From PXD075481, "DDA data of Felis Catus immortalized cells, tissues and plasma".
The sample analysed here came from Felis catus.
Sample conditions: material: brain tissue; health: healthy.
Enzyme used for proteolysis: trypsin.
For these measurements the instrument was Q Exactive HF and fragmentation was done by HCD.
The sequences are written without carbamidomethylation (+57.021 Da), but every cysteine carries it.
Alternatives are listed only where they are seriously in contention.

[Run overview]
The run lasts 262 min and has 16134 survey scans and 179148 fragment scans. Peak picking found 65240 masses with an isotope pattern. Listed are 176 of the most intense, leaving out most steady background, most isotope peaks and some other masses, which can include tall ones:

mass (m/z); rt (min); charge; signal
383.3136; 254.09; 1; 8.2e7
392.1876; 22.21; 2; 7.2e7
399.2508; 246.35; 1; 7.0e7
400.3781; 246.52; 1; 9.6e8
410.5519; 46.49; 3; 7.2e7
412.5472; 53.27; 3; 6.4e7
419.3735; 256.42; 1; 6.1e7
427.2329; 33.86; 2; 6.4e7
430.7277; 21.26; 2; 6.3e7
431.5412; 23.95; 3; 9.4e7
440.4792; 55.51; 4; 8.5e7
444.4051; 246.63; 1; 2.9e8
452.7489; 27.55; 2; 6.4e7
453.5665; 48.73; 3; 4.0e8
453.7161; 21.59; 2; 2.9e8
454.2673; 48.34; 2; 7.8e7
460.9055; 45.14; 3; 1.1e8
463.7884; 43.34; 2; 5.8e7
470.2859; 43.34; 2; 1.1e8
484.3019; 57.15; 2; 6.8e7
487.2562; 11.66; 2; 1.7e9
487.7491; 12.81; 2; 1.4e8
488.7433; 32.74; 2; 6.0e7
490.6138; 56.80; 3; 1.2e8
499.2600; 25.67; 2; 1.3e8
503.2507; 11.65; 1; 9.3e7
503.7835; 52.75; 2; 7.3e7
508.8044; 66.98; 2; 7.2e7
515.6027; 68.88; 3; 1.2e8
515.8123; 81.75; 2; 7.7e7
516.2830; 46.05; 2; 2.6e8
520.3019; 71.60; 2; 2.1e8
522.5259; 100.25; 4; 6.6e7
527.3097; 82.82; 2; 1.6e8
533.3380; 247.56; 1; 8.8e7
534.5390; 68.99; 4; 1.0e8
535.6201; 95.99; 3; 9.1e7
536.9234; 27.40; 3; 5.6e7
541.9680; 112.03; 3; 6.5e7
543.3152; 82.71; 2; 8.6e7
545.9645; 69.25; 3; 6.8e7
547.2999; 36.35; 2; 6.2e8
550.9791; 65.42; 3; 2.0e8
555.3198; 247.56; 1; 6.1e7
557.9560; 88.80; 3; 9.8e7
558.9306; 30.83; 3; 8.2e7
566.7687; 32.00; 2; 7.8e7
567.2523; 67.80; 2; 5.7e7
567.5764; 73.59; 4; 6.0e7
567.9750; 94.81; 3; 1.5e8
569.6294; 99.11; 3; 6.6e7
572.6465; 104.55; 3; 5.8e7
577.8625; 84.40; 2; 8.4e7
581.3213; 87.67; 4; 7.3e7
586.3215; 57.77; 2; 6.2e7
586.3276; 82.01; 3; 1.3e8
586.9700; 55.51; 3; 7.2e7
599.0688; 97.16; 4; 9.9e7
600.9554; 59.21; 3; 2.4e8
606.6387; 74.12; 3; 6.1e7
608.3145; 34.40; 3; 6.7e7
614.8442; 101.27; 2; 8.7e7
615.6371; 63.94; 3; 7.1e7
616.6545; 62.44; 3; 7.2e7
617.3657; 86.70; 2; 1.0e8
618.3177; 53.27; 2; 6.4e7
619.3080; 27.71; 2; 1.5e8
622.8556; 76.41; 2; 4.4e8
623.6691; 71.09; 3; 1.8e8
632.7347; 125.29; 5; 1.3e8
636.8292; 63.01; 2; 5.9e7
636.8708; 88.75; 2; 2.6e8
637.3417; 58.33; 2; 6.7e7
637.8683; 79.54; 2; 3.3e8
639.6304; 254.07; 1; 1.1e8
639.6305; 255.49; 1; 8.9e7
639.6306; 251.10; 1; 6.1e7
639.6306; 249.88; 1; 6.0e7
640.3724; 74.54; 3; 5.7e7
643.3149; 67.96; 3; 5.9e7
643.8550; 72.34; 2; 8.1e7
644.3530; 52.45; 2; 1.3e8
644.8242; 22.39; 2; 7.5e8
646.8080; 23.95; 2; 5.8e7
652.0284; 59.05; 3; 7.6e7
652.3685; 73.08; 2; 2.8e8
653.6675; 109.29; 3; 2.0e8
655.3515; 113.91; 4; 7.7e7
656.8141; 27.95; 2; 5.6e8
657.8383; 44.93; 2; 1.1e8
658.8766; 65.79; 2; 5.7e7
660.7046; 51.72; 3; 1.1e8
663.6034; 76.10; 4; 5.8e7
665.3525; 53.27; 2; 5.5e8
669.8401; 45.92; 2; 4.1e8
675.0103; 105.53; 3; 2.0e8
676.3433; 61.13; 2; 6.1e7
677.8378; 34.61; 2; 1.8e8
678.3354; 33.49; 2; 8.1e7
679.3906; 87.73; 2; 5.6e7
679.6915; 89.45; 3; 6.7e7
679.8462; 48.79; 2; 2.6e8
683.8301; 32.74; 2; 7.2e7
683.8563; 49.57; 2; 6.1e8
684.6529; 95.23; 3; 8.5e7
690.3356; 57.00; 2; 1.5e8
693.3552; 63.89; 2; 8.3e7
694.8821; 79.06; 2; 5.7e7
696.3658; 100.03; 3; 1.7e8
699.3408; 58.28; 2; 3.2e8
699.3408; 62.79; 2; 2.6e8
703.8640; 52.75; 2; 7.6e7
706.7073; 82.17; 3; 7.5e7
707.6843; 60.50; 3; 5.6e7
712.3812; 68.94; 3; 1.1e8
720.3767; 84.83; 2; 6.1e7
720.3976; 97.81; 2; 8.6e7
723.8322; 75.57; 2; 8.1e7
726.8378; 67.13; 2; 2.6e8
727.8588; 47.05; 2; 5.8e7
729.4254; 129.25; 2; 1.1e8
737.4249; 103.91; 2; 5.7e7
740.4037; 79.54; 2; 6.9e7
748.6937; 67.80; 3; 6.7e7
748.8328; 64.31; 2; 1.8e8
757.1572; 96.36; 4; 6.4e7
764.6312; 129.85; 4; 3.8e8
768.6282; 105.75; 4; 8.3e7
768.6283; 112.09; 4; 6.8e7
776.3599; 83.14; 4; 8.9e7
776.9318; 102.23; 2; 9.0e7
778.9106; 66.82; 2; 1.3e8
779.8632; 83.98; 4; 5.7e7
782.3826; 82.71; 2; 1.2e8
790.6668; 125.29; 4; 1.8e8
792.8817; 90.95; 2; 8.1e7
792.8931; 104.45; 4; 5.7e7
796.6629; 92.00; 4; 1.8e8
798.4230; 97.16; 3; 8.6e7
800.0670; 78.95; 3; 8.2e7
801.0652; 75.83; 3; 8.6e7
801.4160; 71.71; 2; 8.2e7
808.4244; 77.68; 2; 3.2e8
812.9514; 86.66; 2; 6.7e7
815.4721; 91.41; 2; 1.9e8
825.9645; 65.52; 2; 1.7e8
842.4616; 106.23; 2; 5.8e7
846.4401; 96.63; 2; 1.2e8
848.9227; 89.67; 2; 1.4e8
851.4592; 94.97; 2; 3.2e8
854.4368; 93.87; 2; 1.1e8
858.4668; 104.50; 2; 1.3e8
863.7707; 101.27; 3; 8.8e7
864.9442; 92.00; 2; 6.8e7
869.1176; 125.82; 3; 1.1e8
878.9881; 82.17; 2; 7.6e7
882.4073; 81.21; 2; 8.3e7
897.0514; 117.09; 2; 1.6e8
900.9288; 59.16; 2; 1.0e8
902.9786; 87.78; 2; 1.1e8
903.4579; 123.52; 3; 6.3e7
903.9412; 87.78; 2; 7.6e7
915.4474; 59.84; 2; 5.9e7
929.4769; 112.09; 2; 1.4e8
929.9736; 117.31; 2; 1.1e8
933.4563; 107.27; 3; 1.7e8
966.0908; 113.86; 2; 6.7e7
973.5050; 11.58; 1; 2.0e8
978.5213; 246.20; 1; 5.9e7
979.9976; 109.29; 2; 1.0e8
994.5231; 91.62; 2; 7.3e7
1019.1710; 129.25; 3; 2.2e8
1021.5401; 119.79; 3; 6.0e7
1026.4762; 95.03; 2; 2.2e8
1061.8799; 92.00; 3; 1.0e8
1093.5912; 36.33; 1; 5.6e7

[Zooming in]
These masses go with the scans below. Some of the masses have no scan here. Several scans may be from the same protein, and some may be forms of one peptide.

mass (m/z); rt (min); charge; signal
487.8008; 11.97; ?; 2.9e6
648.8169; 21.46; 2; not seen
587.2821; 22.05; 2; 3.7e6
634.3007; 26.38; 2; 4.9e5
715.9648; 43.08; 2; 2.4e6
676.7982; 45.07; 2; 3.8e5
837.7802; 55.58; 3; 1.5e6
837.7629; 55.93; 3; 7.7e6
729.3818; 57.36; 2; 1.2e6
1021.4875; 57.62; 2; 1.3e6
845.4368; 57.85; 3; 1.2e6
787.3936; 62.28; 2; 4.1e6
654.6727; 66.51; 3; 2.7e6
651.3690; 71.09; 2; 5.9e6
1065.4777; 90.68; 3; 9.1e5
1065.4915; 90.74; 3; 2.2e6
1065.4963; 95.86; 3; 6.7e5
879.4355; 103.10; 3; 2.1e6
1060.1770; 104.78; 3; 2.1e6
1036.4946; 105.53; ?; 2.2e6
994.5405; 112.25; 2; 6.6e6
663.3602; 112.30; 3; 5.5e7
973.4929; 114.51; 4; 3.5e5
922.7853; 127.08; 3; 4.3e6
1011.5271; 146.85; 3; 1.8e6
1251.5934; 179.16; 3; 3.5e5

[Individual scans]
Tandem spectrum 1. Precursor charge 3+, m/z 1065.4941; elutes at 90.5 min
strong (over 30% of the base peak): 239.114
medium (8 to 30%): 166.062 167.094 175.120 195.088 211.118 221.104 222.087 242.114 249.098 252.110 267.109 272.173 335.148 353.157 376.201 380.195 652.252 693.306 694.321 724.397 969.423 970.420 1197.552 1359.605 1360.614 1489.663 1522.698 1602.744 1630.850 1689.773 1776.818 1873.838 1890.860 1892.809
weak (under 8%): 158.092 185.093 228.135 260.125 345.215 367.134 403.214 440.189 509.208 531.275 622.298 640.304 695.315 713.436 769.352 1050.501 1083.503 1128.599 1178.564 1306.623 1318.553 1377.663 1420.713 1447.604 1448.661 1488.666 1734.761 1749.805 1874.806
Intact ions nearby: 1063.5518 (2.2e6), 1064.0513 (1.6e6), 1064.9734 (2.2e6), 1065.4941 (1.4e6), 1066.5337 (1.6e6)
Explained peaks:
ion	m/z
y1	175.120
y2	272.173
y3	403.214
y5	531.275
y9	1050.501
y10	1178.564
y11	1306.623
y12	1377.663
y1-NH3	158.092
Best match: VAEDLESEGLM(+15.99)AEEVQAAQQQEVYGAMPR (confidence 90%)
From: Spectrin alpha, non-erythrocytic 1 (SPTAN1, A0ABI8AFI9)
Likely interfering peptide: TTGIVLDSGDGVTHNVPIYEGYALPHAIMR (3+), giving b3 260.125, y6 724.397, y10 1128.599, y12 1420.713, y14 1630.850

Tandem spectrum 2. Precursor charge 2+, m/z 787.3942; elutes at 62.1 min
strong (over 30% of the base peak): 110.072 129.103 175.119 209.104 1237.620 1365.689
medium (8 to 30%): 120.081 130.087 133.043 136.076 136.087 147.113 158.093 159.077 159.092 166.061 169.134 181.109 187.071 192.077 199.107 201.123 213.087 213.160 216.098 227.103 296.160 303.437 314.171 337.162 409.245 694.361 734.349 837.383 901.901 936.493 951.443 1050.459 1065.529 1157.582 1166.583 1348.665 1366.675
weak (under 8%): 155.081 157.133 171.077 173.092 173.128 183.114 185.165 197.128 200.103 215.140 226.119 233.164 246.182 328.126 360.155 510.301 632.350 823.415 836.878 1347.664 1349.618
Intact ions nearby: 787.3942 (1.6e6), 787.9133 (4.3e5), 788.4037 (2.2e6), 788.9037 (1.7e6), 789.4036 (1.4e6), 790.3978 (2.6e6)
Explained peaks:
ion	m/z
y1	175.119
y5	694.361
y6	823.415
y7	936.493
y8	1065.529
y9	1166.583
y10	1237.620
y11	1365.689
b2	209.104
b3	337.162
y1-NH3	158.093
y11-H2O	1347.664
y11-NH3	1348.665
b7-NH3	734.349
a2	181.109
internal AT-H2O	155.081
internal AT	173.092
internal QA	200.103
immonium H	110.072
immonium Y	136.076
immonium W	159.092
Best match: AHQATEIEWLGYR (confidence 99%)
From: Ermin (CYTIP, A0ABI7Y5G6)

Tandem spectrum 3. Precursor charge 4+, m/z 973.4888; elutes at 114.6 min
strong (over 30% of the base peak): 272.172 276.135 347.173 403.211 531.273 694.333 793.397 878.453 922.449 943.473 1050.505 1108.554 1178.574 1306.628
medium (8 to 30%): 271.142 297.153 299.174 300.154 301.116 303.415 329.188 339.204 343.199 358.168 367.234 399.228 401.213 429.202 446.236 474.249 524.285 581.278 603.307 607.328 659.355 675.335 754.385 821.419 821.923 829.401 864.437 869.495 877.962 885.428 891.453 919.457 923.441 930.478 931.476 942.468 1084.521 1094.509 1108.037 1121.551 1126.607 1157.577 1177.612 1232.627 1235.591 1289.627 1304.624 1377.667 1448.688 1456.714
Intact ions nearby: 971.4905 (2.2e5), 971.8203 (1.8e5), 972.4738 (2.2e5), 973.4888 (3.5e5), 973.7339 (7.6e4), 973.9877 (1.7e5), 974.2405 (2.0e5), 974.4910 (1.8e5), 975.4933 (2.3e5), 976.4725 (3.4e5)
Explained peaks:
ion	m/z
y2	272.172
y3	403.211
y4	474.249
y5	531.273
y6	694.333
y7	793.397
y8	922.449
y9	1050.505
y10	1178.574
y11	1306.628
y12	1377.667
y13	1448.688
b10	1126.607
b15++	821.419
b16++	877.962
b17++	943.473
b20++	1108.037
b21++	1157.577
y10-NH3++	581.278
y15-H2O++	829.401
b3-H2O	339.204
internal QAA	271.142
internal VQA	299.174
internal VAE	300.154
b15++ 13C	821.923
Best match: LKDINKVAEDLESEGLMAEEVQAAQQQEVYGAMPR via the M+1 peak (confidence 95%)
From: Spectrin alpha, non-erythrocytic 1 (SPTAN1, A0ABI8AFI9)

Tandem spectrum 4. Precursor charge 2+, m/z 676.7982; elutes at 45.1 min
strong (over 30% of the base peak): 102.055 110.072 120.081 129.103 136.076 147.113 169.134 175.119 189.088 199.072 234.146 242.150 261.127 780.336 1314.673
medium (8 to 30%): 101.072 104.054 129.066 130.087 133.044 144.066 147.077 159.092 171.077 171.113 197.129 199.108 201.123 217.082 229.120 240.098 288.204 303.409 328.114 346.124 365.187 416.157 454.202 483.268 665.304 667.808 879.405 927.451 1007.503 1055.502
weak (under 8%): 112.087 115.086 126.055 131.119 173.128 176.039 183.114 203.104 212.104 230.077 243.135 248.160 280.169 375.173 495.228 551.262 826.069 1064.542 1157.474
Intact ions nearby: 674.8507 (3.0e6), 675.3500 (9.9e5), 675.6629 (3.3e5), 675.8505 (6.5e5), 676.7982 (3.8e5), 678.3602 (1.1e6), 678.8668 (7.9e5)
Explained peaks:
ion	m/z
y1	147.113
y2	234.146
y3	365.187
y4	551.262
y5	665.304
y6	780.336
y7	879.405
b2	217.082
b3	346.124
y1-H2O	129.103
y1-NH3	130.087
y8-H2O++	495.228
b2-H2O	199.072
b3-H2O	328.114
a2	189.088
internal DNW	416.157
immonium Q	101.072
immonium E	102.055
immonium M	104.054
immonium W	159.092
Best match: DTEQVDNWMSK (confidence 99%)
From: Spectrin alpha, non-erythrocytic 1 (SPTAN1, A0ABI8AFI9)

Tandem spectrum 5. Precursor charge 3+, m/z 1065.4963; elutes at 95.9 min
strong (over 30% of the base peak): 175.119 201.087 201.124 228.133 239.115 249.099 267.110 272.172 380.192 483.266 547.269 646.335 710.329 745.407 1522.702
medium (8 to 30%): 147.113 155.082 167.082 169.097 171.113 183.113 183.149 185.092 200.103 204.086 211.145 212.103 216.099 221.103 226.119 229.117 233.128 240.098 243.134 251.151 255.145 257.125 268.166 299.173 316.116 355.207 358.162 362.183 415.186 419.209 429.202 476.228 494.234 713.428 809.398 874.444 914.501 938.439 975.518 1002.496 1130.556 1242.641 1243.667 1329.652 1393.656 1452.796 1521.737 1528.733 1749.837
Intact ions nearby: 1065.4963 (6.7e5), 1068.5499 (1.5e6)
Explained peaks:
ion	m/z
y1	175.119
y2	272.172
y3	419.209
y5	547.269
y6	710.329
y7	809.398
y8	938.439
y12	1393.656
b2	171.113
b4	415.186
y2-NH3	255.145
y3-CH4SO	355.207
y5-CH4SO	483.266
y6-CH4SO	646.335
y8-CH4SO	874.444
y9-CH4SO	1002.496
y10-CH4SO	1130.556
y12-CH4SO	1329.652
internal VQA	299.173
internal AED	316.116
internal EDL	358.162
Best match: VAEDLESEGLMAEEVQAAQQQEVYGAM(+15.99)PR (confidence 90%)
From: Spectrin alpha, non-erythrocytic 1 (SPTAN1, A0ABI8AFI9)

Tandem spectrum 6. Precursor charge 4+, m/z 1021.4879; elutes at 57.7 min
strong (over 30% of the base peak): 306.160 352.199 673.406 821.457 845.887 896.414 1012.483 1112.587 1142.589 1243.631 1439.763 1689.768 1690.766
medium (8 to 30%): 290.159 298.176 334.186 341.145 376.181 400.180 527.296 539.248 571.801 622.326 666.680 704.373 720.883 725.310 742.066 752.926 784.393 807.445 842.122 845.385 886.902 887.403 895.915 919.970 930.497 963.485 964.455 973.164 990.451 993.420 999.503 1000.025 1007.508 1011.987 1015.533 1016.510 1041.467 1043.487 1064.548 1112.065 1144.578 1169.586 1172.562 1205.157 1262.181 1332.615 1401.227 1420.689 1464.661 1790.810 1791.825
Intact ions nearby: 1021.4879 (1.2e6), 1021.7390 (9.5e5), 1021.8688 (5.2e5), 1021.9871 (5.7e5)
Explained peaks:
ion	m/z
y6	673.406
y8	930.497
y10	1142.589
y10++	571.801
y11	1243.631
y11++	622.326
y13	1439.763
y17++	919.970
y18++	963.485
y21++	1112.065
b9	1043.487
b10	1172.562
internal SPL	298.176
internal PPFGK	527.296
Best match: NVEDSQLKEEGNANEDSPLSSPSSQPVTPDEQPPFGKK via the M+1 peak (confidence 60%); alternatively NVEDSQLKEEGNAN(+0.98)EDSPLSSPSSQPVTPDEQPPFGKK (confidence 15%); alternatively NVEDSQLKEEGN(+0.98)ANEDSPLSSPSSQPVTPDEQPPFGKK (confidence 10%)
A deamidated peptide is hard to tell from a heavier isotope of the unmodified one.
From: Ermin (CYTIP, A0ABI7Y5G6)

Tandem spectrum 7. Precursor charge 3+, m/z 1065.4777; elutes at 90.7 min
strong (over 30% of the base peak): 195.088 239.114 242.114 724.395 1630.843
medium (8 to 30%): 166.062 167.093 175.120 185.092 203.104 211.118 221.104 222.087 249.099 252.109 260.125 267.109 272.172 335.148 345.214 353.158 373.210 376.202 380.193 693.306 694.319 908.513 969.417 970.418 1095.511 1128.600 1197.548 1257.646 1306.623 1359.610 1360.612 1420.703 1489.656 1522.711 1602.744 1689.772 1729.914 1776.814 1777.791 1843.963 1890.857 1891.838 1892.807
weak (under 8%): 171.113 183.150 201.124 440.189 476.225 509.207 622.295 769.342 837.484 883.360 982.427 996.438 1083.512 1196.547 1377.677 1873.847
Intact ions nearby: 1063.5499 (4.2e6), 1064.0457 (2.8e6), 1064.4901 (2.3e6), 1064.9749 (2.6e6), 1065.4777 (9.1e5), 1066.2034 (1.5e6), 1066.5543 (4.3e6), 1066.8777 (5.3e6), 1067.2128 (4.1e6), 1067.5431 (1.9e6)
The same precursor as scan 1 and at about the same time. Recurring here: that scan's y1, y2 and y11.
Explained peaks:
ion	m/z
y1	175.120
y2	272.172
y11	1306.623
b2	171.113
Best match: VAEDLESEGLM(+15.99)AEEVQAAQQQEVYGAMPR (confidence 60%); alternatively something unlisted (confidence 40%)
From: Spectrin alpha, non-erythrocytic 1 (SPTAN1, A0ABI8AFI9), if the peptide is right
Likely interfering peptide: TTGIVLDSGDGVTHNVPIYEGYALPHAIMR (3+), giving b2 203.104, b3 260.125, b4 373.210, y6 724.395, y8 908.513, y10 1128.600, y11 1257.646, y12 1420.703, y14 1630.843, y15 1729.914, y16 1843.963

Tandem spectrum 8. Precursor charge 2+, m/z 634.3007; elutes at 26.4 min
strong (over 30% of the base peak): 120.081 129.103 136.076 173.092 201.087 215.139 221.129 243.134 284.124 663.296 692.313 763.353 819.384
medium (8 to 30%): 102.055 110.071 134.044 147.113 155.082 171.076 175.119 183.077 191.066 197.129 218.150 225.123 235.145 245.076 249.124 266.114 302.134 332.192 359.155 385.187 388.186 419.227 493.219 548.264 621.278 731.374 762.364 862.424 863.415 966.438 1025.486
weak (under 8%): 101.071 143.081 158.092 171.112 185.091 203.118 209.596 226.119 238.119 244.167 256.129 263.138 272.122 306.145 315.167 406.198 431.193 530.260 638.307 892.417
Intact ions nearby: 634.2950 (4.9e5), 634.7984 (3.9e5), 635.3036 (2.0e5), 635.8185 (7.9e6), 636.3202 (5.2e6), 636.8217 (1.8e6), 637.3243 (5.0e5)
Explained peaks:
ion	m/z
y1	175.119
y4	493.219
y5	621.278
y6	692.313
y7	763.353
y8	862.424
y9	1025.486
b2	243.134
b3	406.198
y1-NH3	158.092
y5-H2O++	302.134
b2-H2O	225.123
b3-H2O	388.186
a1	102.055
a2	215.139
immonium Q	101.071
immonium Y	136.076
Best match: ELYVAAQGTCR (confidence 99%)
From: Agrin (AGRN, A0ABI7YBZ4)

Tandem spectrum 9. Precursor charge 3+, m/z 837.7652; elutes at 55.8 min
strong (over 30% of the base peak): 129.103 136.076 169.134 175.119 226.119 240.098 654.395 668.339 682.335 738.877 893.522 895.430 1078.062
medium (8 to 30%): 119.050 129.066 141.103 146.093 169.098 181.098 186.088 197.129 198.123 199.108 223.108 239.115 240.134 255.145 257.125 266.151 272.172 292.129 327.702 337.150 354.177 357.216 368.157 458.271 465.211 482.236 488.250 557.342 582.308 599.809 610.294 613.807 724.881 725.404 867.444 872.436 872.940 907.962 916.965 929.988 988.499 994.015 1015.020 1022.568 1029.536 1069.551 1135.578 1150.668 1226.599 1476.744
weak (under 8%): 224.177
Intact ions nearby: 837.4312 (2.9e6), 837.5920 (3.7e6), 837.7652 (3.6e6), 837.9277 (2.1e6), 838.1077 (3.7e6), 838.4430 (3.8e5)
Explained peaks:
ion	m/z
y1	175.119
y17++	929.988
y18++	994.015
y19++	1029.536
y20++	1078.062
y21++	1135.578
b3	357.216
y20-NH3++	1069.551
b2-H2O	224.177
Best match: KLDPAQSASRENLLEEQGSIAVR (confidence 90%)
From: Spectrin alpha, non-erythrocytic 1 (SPTAN1, A0ABI8AFI9)

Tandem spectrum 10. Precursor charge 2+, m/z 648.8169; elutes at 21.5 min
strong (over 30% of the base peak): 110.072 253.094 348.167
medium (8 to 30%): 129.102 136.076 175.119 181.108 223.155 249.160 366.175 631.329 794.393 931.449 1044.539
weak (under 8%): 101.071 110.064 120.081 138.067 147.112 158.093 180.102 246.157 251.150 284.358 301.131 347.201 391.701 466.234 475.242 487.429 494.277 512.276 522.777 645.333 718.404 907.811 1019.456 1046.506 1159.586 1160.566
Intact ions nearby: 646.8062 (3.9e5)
Explained peaks:
ion	m/z
y1	175.119
y2	246.157
y3	347.201
y4	494.277
y5	631.329
y6	794.393
y7	931.449
y7++	466.234
y8	1044.539
y8++	522.777
y9	1159.586
b2	253.094
b3	366.175
y1-NH3	158.093
b3-H2O	348.167
internal LH-CO	223.155
internal LH	251.150
internal HY	301.131
immonium H	110.072
immonium F	120.081
immonium Y	136.076
Best match: HDLHYHFTAR (confidence 99%)
From: Contactin associated protein 1 (CNTNAP1, A0ABI7X5W1)

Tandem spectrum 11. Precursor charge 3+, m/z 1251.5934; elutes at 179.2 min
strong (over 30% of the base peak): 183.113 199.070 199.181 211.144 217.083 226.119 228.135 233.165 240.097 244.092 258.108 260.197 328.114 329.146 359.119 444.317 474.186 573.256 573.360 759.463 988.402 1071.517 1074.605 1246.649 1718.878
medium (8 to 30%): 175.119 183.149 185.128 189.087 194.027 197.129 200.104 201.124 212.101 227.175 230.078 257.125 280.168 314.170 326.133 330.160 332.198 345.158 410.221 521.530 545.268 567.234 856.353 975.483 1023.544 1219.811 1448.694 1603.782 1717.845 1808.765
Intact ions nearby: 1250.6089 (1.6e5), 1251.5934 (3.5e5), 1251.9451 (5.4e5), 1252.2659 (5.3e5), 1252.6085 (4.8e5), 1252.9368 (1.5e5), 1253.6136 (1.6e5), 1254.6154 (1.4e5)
Explained peaks:
ion	m/z
y2	260.197
y4	444.317
y5	573.360
y7	759.463
y10	1074.605
y12	1246.649
y15	1603.782
y16	1717.845
b2	217.083
b4	474.186
b5	573.256
b8	988.402
b2-H2O	199.070
b3-H2O	328.114
a2	189.087
internal EAL	314.170
internal VDN	329.146
internal AFL	332.198
internal NED	359.119
Best match: DTEQVDNWMSKQEAFLLNEDLGDSLDSVEALLK (confidence 90%)
From: Spectrin alpha, non-erythrocytic 1 (SPTAN1, A0ABI8AFI9)

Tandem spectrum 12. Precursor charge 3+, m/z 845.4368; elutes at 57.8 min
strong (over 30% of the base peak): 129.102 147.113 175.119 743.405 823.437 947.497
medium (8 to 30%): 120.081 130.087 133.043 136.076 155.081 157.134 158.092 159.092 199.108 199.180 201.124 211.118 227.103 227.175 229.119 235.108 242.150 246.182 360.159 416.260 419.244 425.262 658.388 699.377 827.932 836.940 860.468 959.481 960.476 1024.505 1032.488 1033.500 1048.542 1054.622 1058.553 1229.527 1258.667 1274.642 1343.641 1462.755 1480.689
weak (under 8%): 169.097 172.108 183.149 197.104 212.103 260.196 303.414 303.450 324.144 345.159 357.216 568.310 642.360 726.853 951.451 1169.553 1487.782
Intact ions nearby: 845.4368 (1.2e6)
Explained peaks:
ion	m/z
y1	147.113
y2	246.182
y10	1054.622
b3	345.159
b12	1343.641
b13	1480.689
b18++	960.476
b19++	1024.505
y1-H2O	129.102
y1-NH3	130.087
y3-NH3	357.216
a2	157.134
immonium C(cam)	133.043
Best match: ALCAEADRLQQSHPLSAAQIQVK (confidence 90%)
From: Spectrin alpha, non-erythrocytic 1 (SPTAN1, A0ABI8AFI9)

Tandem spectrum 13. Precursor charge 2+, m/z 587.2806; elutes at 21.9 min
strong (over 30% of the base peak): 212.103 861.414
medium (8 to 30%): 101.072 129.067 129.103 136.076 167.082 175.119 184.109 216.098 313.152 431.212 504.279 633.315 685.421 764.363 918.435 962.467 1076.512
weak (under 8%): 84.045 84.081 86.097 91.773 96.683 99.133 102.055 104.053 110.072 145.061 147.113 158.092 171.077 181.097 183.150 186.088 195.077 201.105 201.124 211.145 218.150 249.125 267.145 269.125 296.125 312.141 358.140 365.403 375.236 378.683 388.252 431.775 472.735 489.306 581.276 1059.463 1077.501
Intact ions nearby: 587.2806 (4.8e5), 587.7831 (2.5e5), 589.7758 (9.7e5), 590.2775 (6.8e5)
Explained peaks:
ion	m/z
y1	175.119
y3	375.236
y4	504.279
y5	633.315
y6	764.363
y7	861.414
y7++	431.212
y8	962.467
y9	1076.512
b2	212.103
b3	313.152
y1-NH3	158.092
y8-H2O++	472.735
b2-NH3	195.077
b3-NH3	296.125
a2	184.109
internal TV	201.124
internal NT	216.098
immonium E-H2O	84.045
immonium E	102.055
immonium M	104.053
Best match: PNTPMEETVR (confidence 99%)
From: Voltage-gated potassium channel subunit beta-2 (KCNAB2, A0ABI8AB75)

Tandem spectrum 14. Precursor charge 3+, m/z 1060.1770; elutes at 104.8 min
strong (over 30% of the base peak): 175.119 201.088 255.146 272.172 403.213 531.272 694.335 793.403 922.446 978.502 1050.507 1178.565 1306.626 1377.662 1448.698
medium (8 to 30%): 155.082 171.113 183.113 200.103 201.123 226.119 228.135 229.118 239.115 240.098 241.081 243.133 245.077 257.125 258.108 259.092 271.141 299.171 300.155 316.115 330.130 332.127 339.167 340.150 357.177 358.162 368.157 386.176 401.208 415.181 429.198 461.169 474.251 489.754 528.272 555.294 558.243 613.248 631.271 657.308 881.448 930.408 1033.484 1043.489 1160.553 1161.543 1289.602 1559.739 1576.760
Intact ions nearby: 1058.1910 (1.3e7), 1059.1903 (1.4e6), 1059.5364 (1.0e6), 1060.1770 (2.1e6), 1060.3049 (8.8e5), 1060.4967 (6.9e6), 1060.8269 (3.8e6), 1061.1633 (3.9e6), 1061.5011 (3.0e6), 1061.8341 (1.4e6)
Against scan 1, this peptide measures about 15.95 Da lighter. Recurring here: that scan's y1, y2, y3, y5, y9, y10, y11 and y12.
Explained peaks:
ion	m/z
y1	175.119
y2	272.172
y3	403.213
y4	474.251
y5	531.272
y6	694.335
y7	793.403
y8	922.446
y9	1050.507
y10	1178.565
y11	1306.626
y12	1377.662
y13	1448.698
y14	1576.760
b2	171.113
b3	300.155
b4	415.181
b5	528.272
b6	657.308
b9	930.408
b10	1043.489
y2-NH3	255.146
y4-NH3++	229.118
y9-NH3	1033.484
y10-H2O	1160.553
y10-NH3	1161.543
y11-NH3	1289.602
y14-NH3	1559.739
internal QA	200.103
internal AE	201.088
internal VQ	228.135
internal QE-H2O	240.098
internal EE-H2O	241.081
internal LE	243.133
internal ED	245.077
internal QQ	257.125
internal QE	258.108
internal EE	259.092
internal QAA	271.141
internal VQA	299.171
internal AED	316.115
internal AEE	330.130
internal MAE	332.127
internal EVQ-H2O	339.167
internal EDL-H2O	340.150
internal EVQ	357.177
internal EDL	358.162
internal AEDL	429.198
internal MAEE	461.169
Best match: VAEDLESEGLMAEEVQAAQQQEVYGAMPR (confidence 99%)
From: Spectrin alpha, non-erythrocytic 1 (SPTAN1, A0ABI8AFI9)

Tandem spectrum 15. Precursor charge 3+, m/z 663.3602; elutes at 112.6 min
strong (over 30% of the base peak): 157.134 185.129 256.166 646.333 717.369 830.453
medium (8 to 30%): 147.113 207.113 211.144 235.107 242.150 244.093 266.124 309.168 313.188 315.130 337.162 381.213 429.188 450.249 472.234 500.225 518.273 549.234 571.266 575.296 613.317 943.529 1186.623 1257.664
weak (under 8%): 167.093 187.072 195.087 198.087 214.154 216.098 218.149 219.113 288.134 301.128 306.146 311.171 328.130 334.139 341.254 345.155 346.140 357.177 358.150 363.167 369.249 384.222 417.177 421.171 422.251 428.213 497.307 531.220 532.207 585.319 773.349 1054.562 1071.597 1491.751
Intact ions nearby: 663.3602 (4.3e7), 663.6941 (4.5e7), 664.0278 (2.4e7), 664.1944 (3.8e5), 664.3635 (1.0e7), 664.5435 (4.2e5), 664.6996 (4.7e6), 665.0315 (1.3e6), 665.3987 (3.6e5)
Explained peaks:
ion	m/z
y1	147.113
y2	218.149
y3	381.213
y4	518.273
y5	575.296
y6	646.333
y7	717.369
y8	830.453
y9	943.529
y10	1071.597
y11	1186.623
y12	1257.664
y14	1491.751
b2	185.129
b3	256.166
b4	369.249
b5	497.307
y10-NH3	1054.562
a2	157.134
a4	341.254
internal GH-CO	167.093
internal AD	187.072
internal GH	195.087
internal QS-H2O	198.087
internal SF-CO	207.113
internal LQ-CO	214.154
internal QS	216.098
internal FA	219.113
internal SF	235.107
internal LQ	242.150
internal DQ	244.093
internal AGH	266.124
internal SFA-H2O	288.134
internal HY	301.128
internal SFA	306.146
internal ALQ	313.188
internal ADQ	315.130
internal FAD	334.139
internal AAGH	337.162
internal QSF-H2O	345.155
internal DQL	357.177
internal GHY	358.150
internal QSF	363.167
internal AALQ	384.222
internal SFAD	421.171
internal ADQL	428.213
internal AGHY	429.188
Best match: IAALQSFADQLIAAGHYAK (confidence 99%)
From: Spectrin alpha, non-erythrocytic 1 (SPTAN1, A0ABI8AFI9)

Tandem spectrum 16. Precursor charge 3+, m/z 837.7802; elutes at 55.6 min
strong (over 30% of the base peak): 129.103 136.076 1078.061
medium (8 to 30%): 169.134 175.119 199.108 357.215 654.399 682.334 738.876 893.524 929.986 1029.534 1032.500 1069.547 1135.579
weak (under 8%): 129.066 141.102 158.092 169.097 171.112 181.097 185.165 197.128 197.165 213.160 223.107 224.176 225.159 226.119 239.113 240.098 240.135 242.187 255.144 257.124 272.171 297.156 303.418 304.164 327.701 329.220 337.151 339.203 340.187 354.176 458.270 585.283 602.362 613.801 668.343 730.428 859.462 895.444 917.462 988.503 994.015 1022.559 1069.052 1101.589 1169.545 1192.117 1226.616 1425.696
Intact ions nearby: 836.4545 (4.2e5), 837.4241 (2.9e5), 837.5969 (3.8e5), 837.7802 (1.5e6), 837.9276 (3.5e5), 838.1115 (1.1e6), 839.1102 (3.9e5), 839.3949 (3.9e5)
Same precursor as scan 9 and at about the same time. The peaks in common include scan 9's b3, y1, y17++, y18++, y19++, y20++ and y21++.
Explained peaks:
ion	m/z
y1	175.119
y6	602.362
y7	730.428
y8	859.462
y9	988.503
y10	1101.589
y17++	929.986
y18++	994.015
y19++	1029.534
y20++	1078.061
y21++	1135.579
y22++	1192.117
b2	242.187
b3	357.215
y1-NH3	158.092
y20-H2O++	1069.052
y20-NH3++	1069.547
b2-H2O	224.176
b2-NH3	225.159
b3-H2O	339.203
b3-NH3	340.187
a3	329.220
internal PA-CO	141.102
internal PA	169.097
internal AV	171.112
internal PAQ	297.156
Best match: KLDPAQSASRENLLEEQGSIAVR (confidence 99%)
From: Spectrin alpha, non-erythrocytic 1 (SPTAN1, A0ABI8AFI9)

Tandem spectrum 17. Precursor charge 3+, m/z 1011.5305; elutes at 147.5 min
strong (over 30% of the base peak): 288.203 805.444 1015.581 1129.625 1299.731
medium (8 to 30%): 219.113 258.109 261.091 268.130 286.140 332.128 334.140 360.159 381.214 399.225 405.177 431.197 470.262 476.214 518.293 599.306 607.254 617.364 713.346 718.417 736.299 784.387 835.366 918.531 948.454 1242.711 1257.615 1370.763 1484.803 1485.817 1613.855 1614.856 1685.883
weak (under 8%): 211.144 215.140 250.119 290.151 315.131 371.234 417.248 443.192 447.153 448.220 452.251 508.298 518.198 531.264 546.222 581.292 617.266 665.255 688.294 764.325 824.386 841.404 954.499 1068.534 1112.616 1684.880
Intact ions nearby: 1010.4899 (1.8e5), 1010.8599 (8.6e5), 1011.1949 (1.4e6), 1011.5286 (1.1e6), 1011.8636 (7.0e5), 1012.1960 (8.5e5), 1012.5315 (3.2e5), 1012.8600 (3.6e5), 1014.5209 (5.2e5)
Explained peaks: none
Best match: no reliable match
Some peaks fit a peptide that may have been co-isolated: AFADAMEVIPSTLAENAGLNPISTVTELR (3+), giving b2 219.113, y2 288.203, b3 290.151, b4 405.177, y3 417.248, b5 476.214, y4 518.293, b6 607.254, y5 617.364, b7 736.299, y7 805.444, b8 835.366, y8 918.531, b9 948.454, y9 1015.581, y10 1129.625, y11 1242.711, y12 1299.731, y13 1370.763, y14 1484.803, y15 1613.855, y16 1684.880

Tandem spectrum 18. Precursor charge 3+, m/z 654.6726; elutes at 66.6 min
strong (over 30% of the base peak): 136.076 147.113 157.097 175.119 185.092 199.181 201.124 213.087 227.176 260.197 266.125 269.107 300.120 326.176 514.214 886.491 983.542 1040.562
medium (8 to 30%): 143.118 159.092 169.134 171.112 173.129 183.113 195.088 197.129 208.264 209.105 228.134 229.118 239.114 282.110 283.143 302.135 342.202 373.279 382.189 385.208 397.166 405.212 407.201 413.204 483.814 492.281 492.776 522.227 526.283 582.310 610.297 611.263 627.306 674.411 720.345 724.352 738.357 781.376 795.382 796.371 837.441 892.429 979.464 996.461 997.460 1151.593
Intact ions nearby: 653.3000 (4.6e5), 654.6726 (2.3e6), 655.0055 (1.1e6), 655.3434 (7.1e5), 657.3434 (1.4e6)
Explained peaks:
ion	m/z
y1	147.113
y2	260.197
y3	373.279
y6	674.411
y8	886.491
y9	983.542
y9++	492.281
y10	1040.562
b2	185.092
b3	300.120
b4	413.204
b5	526.283
b9	979.464
y11-NH3	1151.593
b3-H2O	282.110
a2	157.097
a4	385.208
internal LL-CO	199.181
internal DL-CO	201.124
internal PD	213.087
internal LL	227.176
internal DL	229.118
internal HQ	266.125
internal MH	269.107
internal QGP	283.143
internal TAE	302.135
internal DLL	342.202
internal LMH	382.189
internal MHQ	397.166
internal PDTAE	514.214
Best match: SPDLLMHQGPPDTAEIIK (confidence 99%)
From: Alpha-ketoglutarate dehydrogenase subunit 4 (KGD4, A0ABI7XYJ1)

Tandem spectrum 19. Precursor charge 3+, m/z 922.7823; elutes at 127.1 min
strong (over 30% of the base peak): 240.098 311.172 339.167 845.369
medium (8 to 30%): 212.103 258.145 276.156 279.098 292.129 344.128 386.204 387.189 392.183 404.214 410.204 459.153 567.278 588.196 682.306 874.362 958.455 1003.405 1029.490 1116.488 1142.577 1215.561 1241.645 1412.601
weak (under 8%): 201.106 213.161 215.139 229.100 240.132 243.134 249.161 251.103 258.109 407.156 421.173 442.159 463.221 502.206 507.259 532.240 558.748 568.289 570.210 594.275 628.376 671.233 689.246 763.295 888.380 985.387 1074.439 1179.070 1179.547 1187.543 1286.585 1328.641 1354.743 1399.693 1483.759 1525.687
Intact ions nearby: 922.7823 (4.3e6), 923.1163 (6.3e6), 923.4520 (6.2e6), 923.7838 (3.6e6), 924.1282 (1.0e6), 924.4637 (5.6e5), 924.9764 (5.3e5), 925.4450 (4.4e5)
Explained peaks:
ion	m/z
y2	276.156
y3	404.214
y4	567.278
y5	682.306
y6	845.369
y7	958.455
y8	1029.490
y9	1142.577
y10	1241.645
y12	1483.759
y20++	1179.070
b2	240.098
b3	339.167
b4	410.204
b5	507.259
b13	1412.601
b14	1525.687
y2-H2O	258.145
y3-H2O	386.204
y3-NH3	387.189
a2	212.103
a3	311.172
internal PM-CO	201.106
internal LV	213.161
internal EL-CO	215.139
internal PM	229.100
internal EL	243.134
internal YD-CO	251.103
internal QE	258.109
internal YD	279.098
internal YQ	292.129
internal PMD	344.128
internal LYD	392.183
internal DYQ	407.156
internal YQE	421.173
internal YDY	442.159
internal PMDD	459.153
internal ALYD	463.221
internal PMDDE	588.196
internal PMDDET	689.246
Best match: (-17.03)-QQVAPMDDETGKELVLALYDYQEK (confidence 99%)
From: Spectrin alpha, non-erythrocytic 1 (SPTAN1, A0ABI8AFI9)

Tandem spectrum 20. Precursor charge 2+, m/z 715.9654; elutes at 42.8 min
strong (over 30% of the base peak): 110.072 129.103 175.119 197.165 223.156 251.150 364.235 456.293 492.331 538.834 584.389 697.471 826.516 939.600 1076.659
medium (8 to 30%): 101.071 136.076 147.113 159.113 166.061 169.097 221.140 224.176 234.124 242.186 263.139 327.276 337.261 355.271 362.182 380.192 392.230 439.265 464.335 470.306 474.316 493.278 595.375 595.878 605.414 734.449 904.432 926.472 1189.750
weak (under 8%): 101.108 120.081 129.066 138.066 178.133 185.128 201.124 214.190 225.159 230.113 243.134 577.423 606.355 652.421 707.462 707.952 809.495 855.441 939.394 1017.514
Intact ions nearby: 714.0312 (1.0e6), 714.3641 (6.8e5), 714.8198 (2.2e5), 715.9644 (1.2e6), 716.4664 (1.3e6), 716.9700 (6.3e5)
Explained peaks:
ion	m/z
y1	175.119
y4	456.293
y5	584.389
y6	697.471
y7	826.516
y8	939.600
y8++	470.306
y9	1076.659
y9++	538.834
y10	1189.750
y10++	595.375
b2	242.186
b3	355.271
b4	492.331
b5	605.414
y4-NH3	439.265
y7-NH3	809.495
b2-H2O	224.176
b2-NH3	225.159
b3-H2O	337.261
b4-H2O	474.316
a1	101.108
a2	214.190
a3	327.276
a4	464.335
a5	577.423
internal PA	169.097
internal AI	185.128
internal IH-CO	223.156
internal LE	243.134
internal IH	251.150
internal HLE-H2O	362.182
internal LIH	364.235
internal HLE	380.192
internal IHLE	493.278
immonium H	110.072
y10++ 13C	595.878
Best match: KLIHLEIKPAIR (confidence 99%)
From: Dual specificity mitogen-activated protein kinase kinase 1 (MAP2K1, A0ABI7XTJ3)

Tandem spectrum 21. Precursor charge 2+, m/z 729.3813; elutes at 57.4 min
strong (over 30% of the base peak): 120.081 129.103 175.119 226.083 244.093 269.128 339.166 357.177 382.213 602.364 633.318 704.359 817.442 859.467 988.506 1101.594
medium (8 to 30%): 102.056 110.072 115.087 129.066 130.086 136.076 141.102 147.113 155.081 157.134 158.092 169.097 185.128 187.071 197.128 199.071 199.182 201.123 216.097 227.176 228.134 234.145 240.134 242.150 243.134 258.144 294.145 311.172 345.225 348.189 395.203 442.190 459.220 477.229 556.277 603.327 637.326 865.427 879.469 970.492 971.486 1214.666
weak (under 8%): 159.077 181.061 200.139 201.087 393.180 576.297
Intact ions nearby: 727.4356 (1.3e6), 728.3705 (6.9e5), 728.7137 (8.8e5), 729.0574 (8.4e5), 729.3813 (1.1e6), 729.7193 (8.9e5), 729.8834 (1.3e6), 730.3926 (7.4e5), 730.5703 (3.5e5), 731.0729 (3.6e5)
Compared with scan 16, the neutral mass is about 1053.57 Da lighter. Shared peaks include scan 16's y1, y6, y8, y9 and y10.
Explained peaks:
ion	m/z
y1	175.119
y3	345.225
y6	602.364
y8	859.467
y9	988.506
y10	1101.594
y11	1214.666
b2	244.093
b3	357.177
y1-NH3	158.092
y9-H2O	970.492
y9-NH3	971.486
b2-H2O	226.083
b3-H2O	339.166
a1	102.056
a2	216.097
internal IA-CO	157.134
internal IA	185.128
internal LL-CO	199.182
internal NL-CO	200.139
internal SI	201.123
internal LL	227.176
internal NL	228.134
internal GSI-H2O	240.134
internal LE	243.134
internal GSI	258.144
Best match: ENLLEEQGSIAVR (confidence 99%)
From: Spectrin alpha, non-erythrocytic 1 (SPTAN1, A0ABI8AFI9)

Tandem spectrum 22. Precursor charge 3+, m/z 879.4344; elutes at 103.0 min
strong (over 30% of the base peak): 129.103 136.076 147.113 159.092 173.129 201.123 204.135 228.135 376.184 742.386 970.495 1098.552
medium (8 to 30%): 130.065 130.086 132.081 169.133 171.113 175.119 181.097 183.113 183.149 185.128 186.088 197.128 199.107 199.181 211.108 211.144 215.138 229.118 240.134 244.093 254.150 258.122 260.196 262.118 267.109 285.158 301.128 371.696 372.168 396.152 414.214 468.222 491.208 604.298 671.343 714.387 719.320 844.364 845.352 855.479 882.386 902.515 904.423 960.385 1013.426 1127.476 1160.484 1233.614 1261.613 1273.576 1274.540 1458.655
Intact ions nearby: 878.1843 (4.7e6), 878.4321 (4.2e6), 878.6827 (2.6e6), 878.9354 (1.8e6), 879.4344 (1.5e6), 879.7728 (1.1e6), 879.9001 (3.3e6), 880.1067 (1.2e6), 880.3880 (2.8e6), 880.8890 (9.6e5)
Explained peaks:
ion	m/z
y1	147.113
y8	904.423
b6	671.343
b7	742.386
b7++	371.696
b8	855.479
b9	970.495
b10	1098.552
b11	1261.613
y1-H2O	129.103
y1-NH3	130.086
a7	714.387
a11	1233.614
immonium Y	136.076
Best match: RAEISNAIDQYVTGTIGEDEDLVK (confidence 90%)
From: Bifunctional purine biosynthesis protein ATIC (ATIC, A0ABI7ZRX7)
Likely interfering peptide: LNWAFNMYDLDGDGK (2+), giving y2 204.135, b2 228.135, y4 376.184, b3 414.214, y5 491.208, y6 604.298, y7 719.320, y8 882.386, y9 1013.426, y11 1274.540

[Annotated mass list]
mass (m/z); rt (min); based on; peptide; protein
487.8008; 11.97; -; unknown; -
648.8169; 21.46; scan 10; HDLHYHFTAR; CNTNAP1
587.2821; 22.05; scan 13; PNTPMEETVR; KCNAB2
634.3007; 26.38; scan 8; ELYVAAQGTCR; AGRN
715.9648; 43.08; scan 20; KLIHLEIKPAIR; MAP2K1
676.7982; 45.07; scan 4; DTEQVDNWMSK; SPTAN1
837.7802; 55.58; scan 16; KLDPAQSASRENLLEEQGSIAVR; SPTAN1
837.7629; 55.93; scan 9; KLDPAQSASRENLLEEQGSIAVR; SPTAN1
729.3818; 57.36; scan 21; ENLLEEQGSIAVR; SPTAN1
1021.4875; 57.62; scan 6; NVEDSQLKEEGNANEDSPLSSPSSQPVTPDEQPPFGKK via the M+1 peak (uncertain); CYTIP
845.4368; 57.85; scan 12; ALCAEADRLQQSHPLSAAQIQVK; SPTAN1
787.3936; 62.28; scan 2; AHQATEIEWLGYR; CYTIP
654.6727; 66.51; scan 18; SPDLLMHQGPPDTAEIIK; KGD4
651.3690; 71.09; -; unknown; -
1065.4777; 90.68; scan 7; VAEDLESEGLM(+15.99)AEEVQAAQQQEVYGAMPR (uncertain); SPTAN1, if the peptide is right
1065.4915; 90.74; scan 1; VAEDLESEGLM(+15.99)AEEVQAAQQQEVYGAMPR; SPTAN1
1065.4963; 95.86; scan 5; VAEDLESEGLMAEEVQAAQQQEVYGAM(+15.99)PR; SPTAN1
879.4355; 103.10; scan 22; RAEISNAIDQYVTGTIGEDEDLVK; ATIC
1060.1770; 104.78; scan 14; VAEDLESEGLMAEEVQAAQQQEVYGAMPR; SPTAN1
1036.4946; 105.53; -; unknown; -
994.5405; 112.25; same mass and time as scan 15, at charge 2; IAALQSFADQLIAAGHYAK; SPTAN1
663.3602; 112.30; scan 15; IAALQSFADQLIAAGHYAK; SPTAN1
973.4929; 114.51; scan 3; LKDINKVAEDLESEGLMAEEVQAAQQQEVYGAMPR via the M+1 peak; SPTAN1
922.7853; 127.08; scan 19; (-17.03)-QQVAPMDDETGKELVLALYDYQEK; SPTAN1
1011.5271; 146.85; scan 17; unknown; -
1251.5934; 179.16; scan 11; DTEQVDNWMSKQEAFLLNEDLGDSLDSVEALLK; SPTAN1

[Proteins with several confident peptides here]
- Scans 1, 3, 4, 5, 9, 11, 12, 14, 15, 16, 19 and 21: 9 peptides of Spectrin alpha, non-erythrocytic 1 (SPTAN1, A0ABI8AFI9). These scans cover residues 313-335, 475-507, 958-981, 1023-1045, 1147-1181 and 1501-1519 of its 2498 residues. Scan 7 may belong here too.
- Scans 2 and 6: 2 peptides of Ermin (CYTIP, A0ABI7Y5G6). These scans cover residues 189-201 and 248-285 of its 322 residues.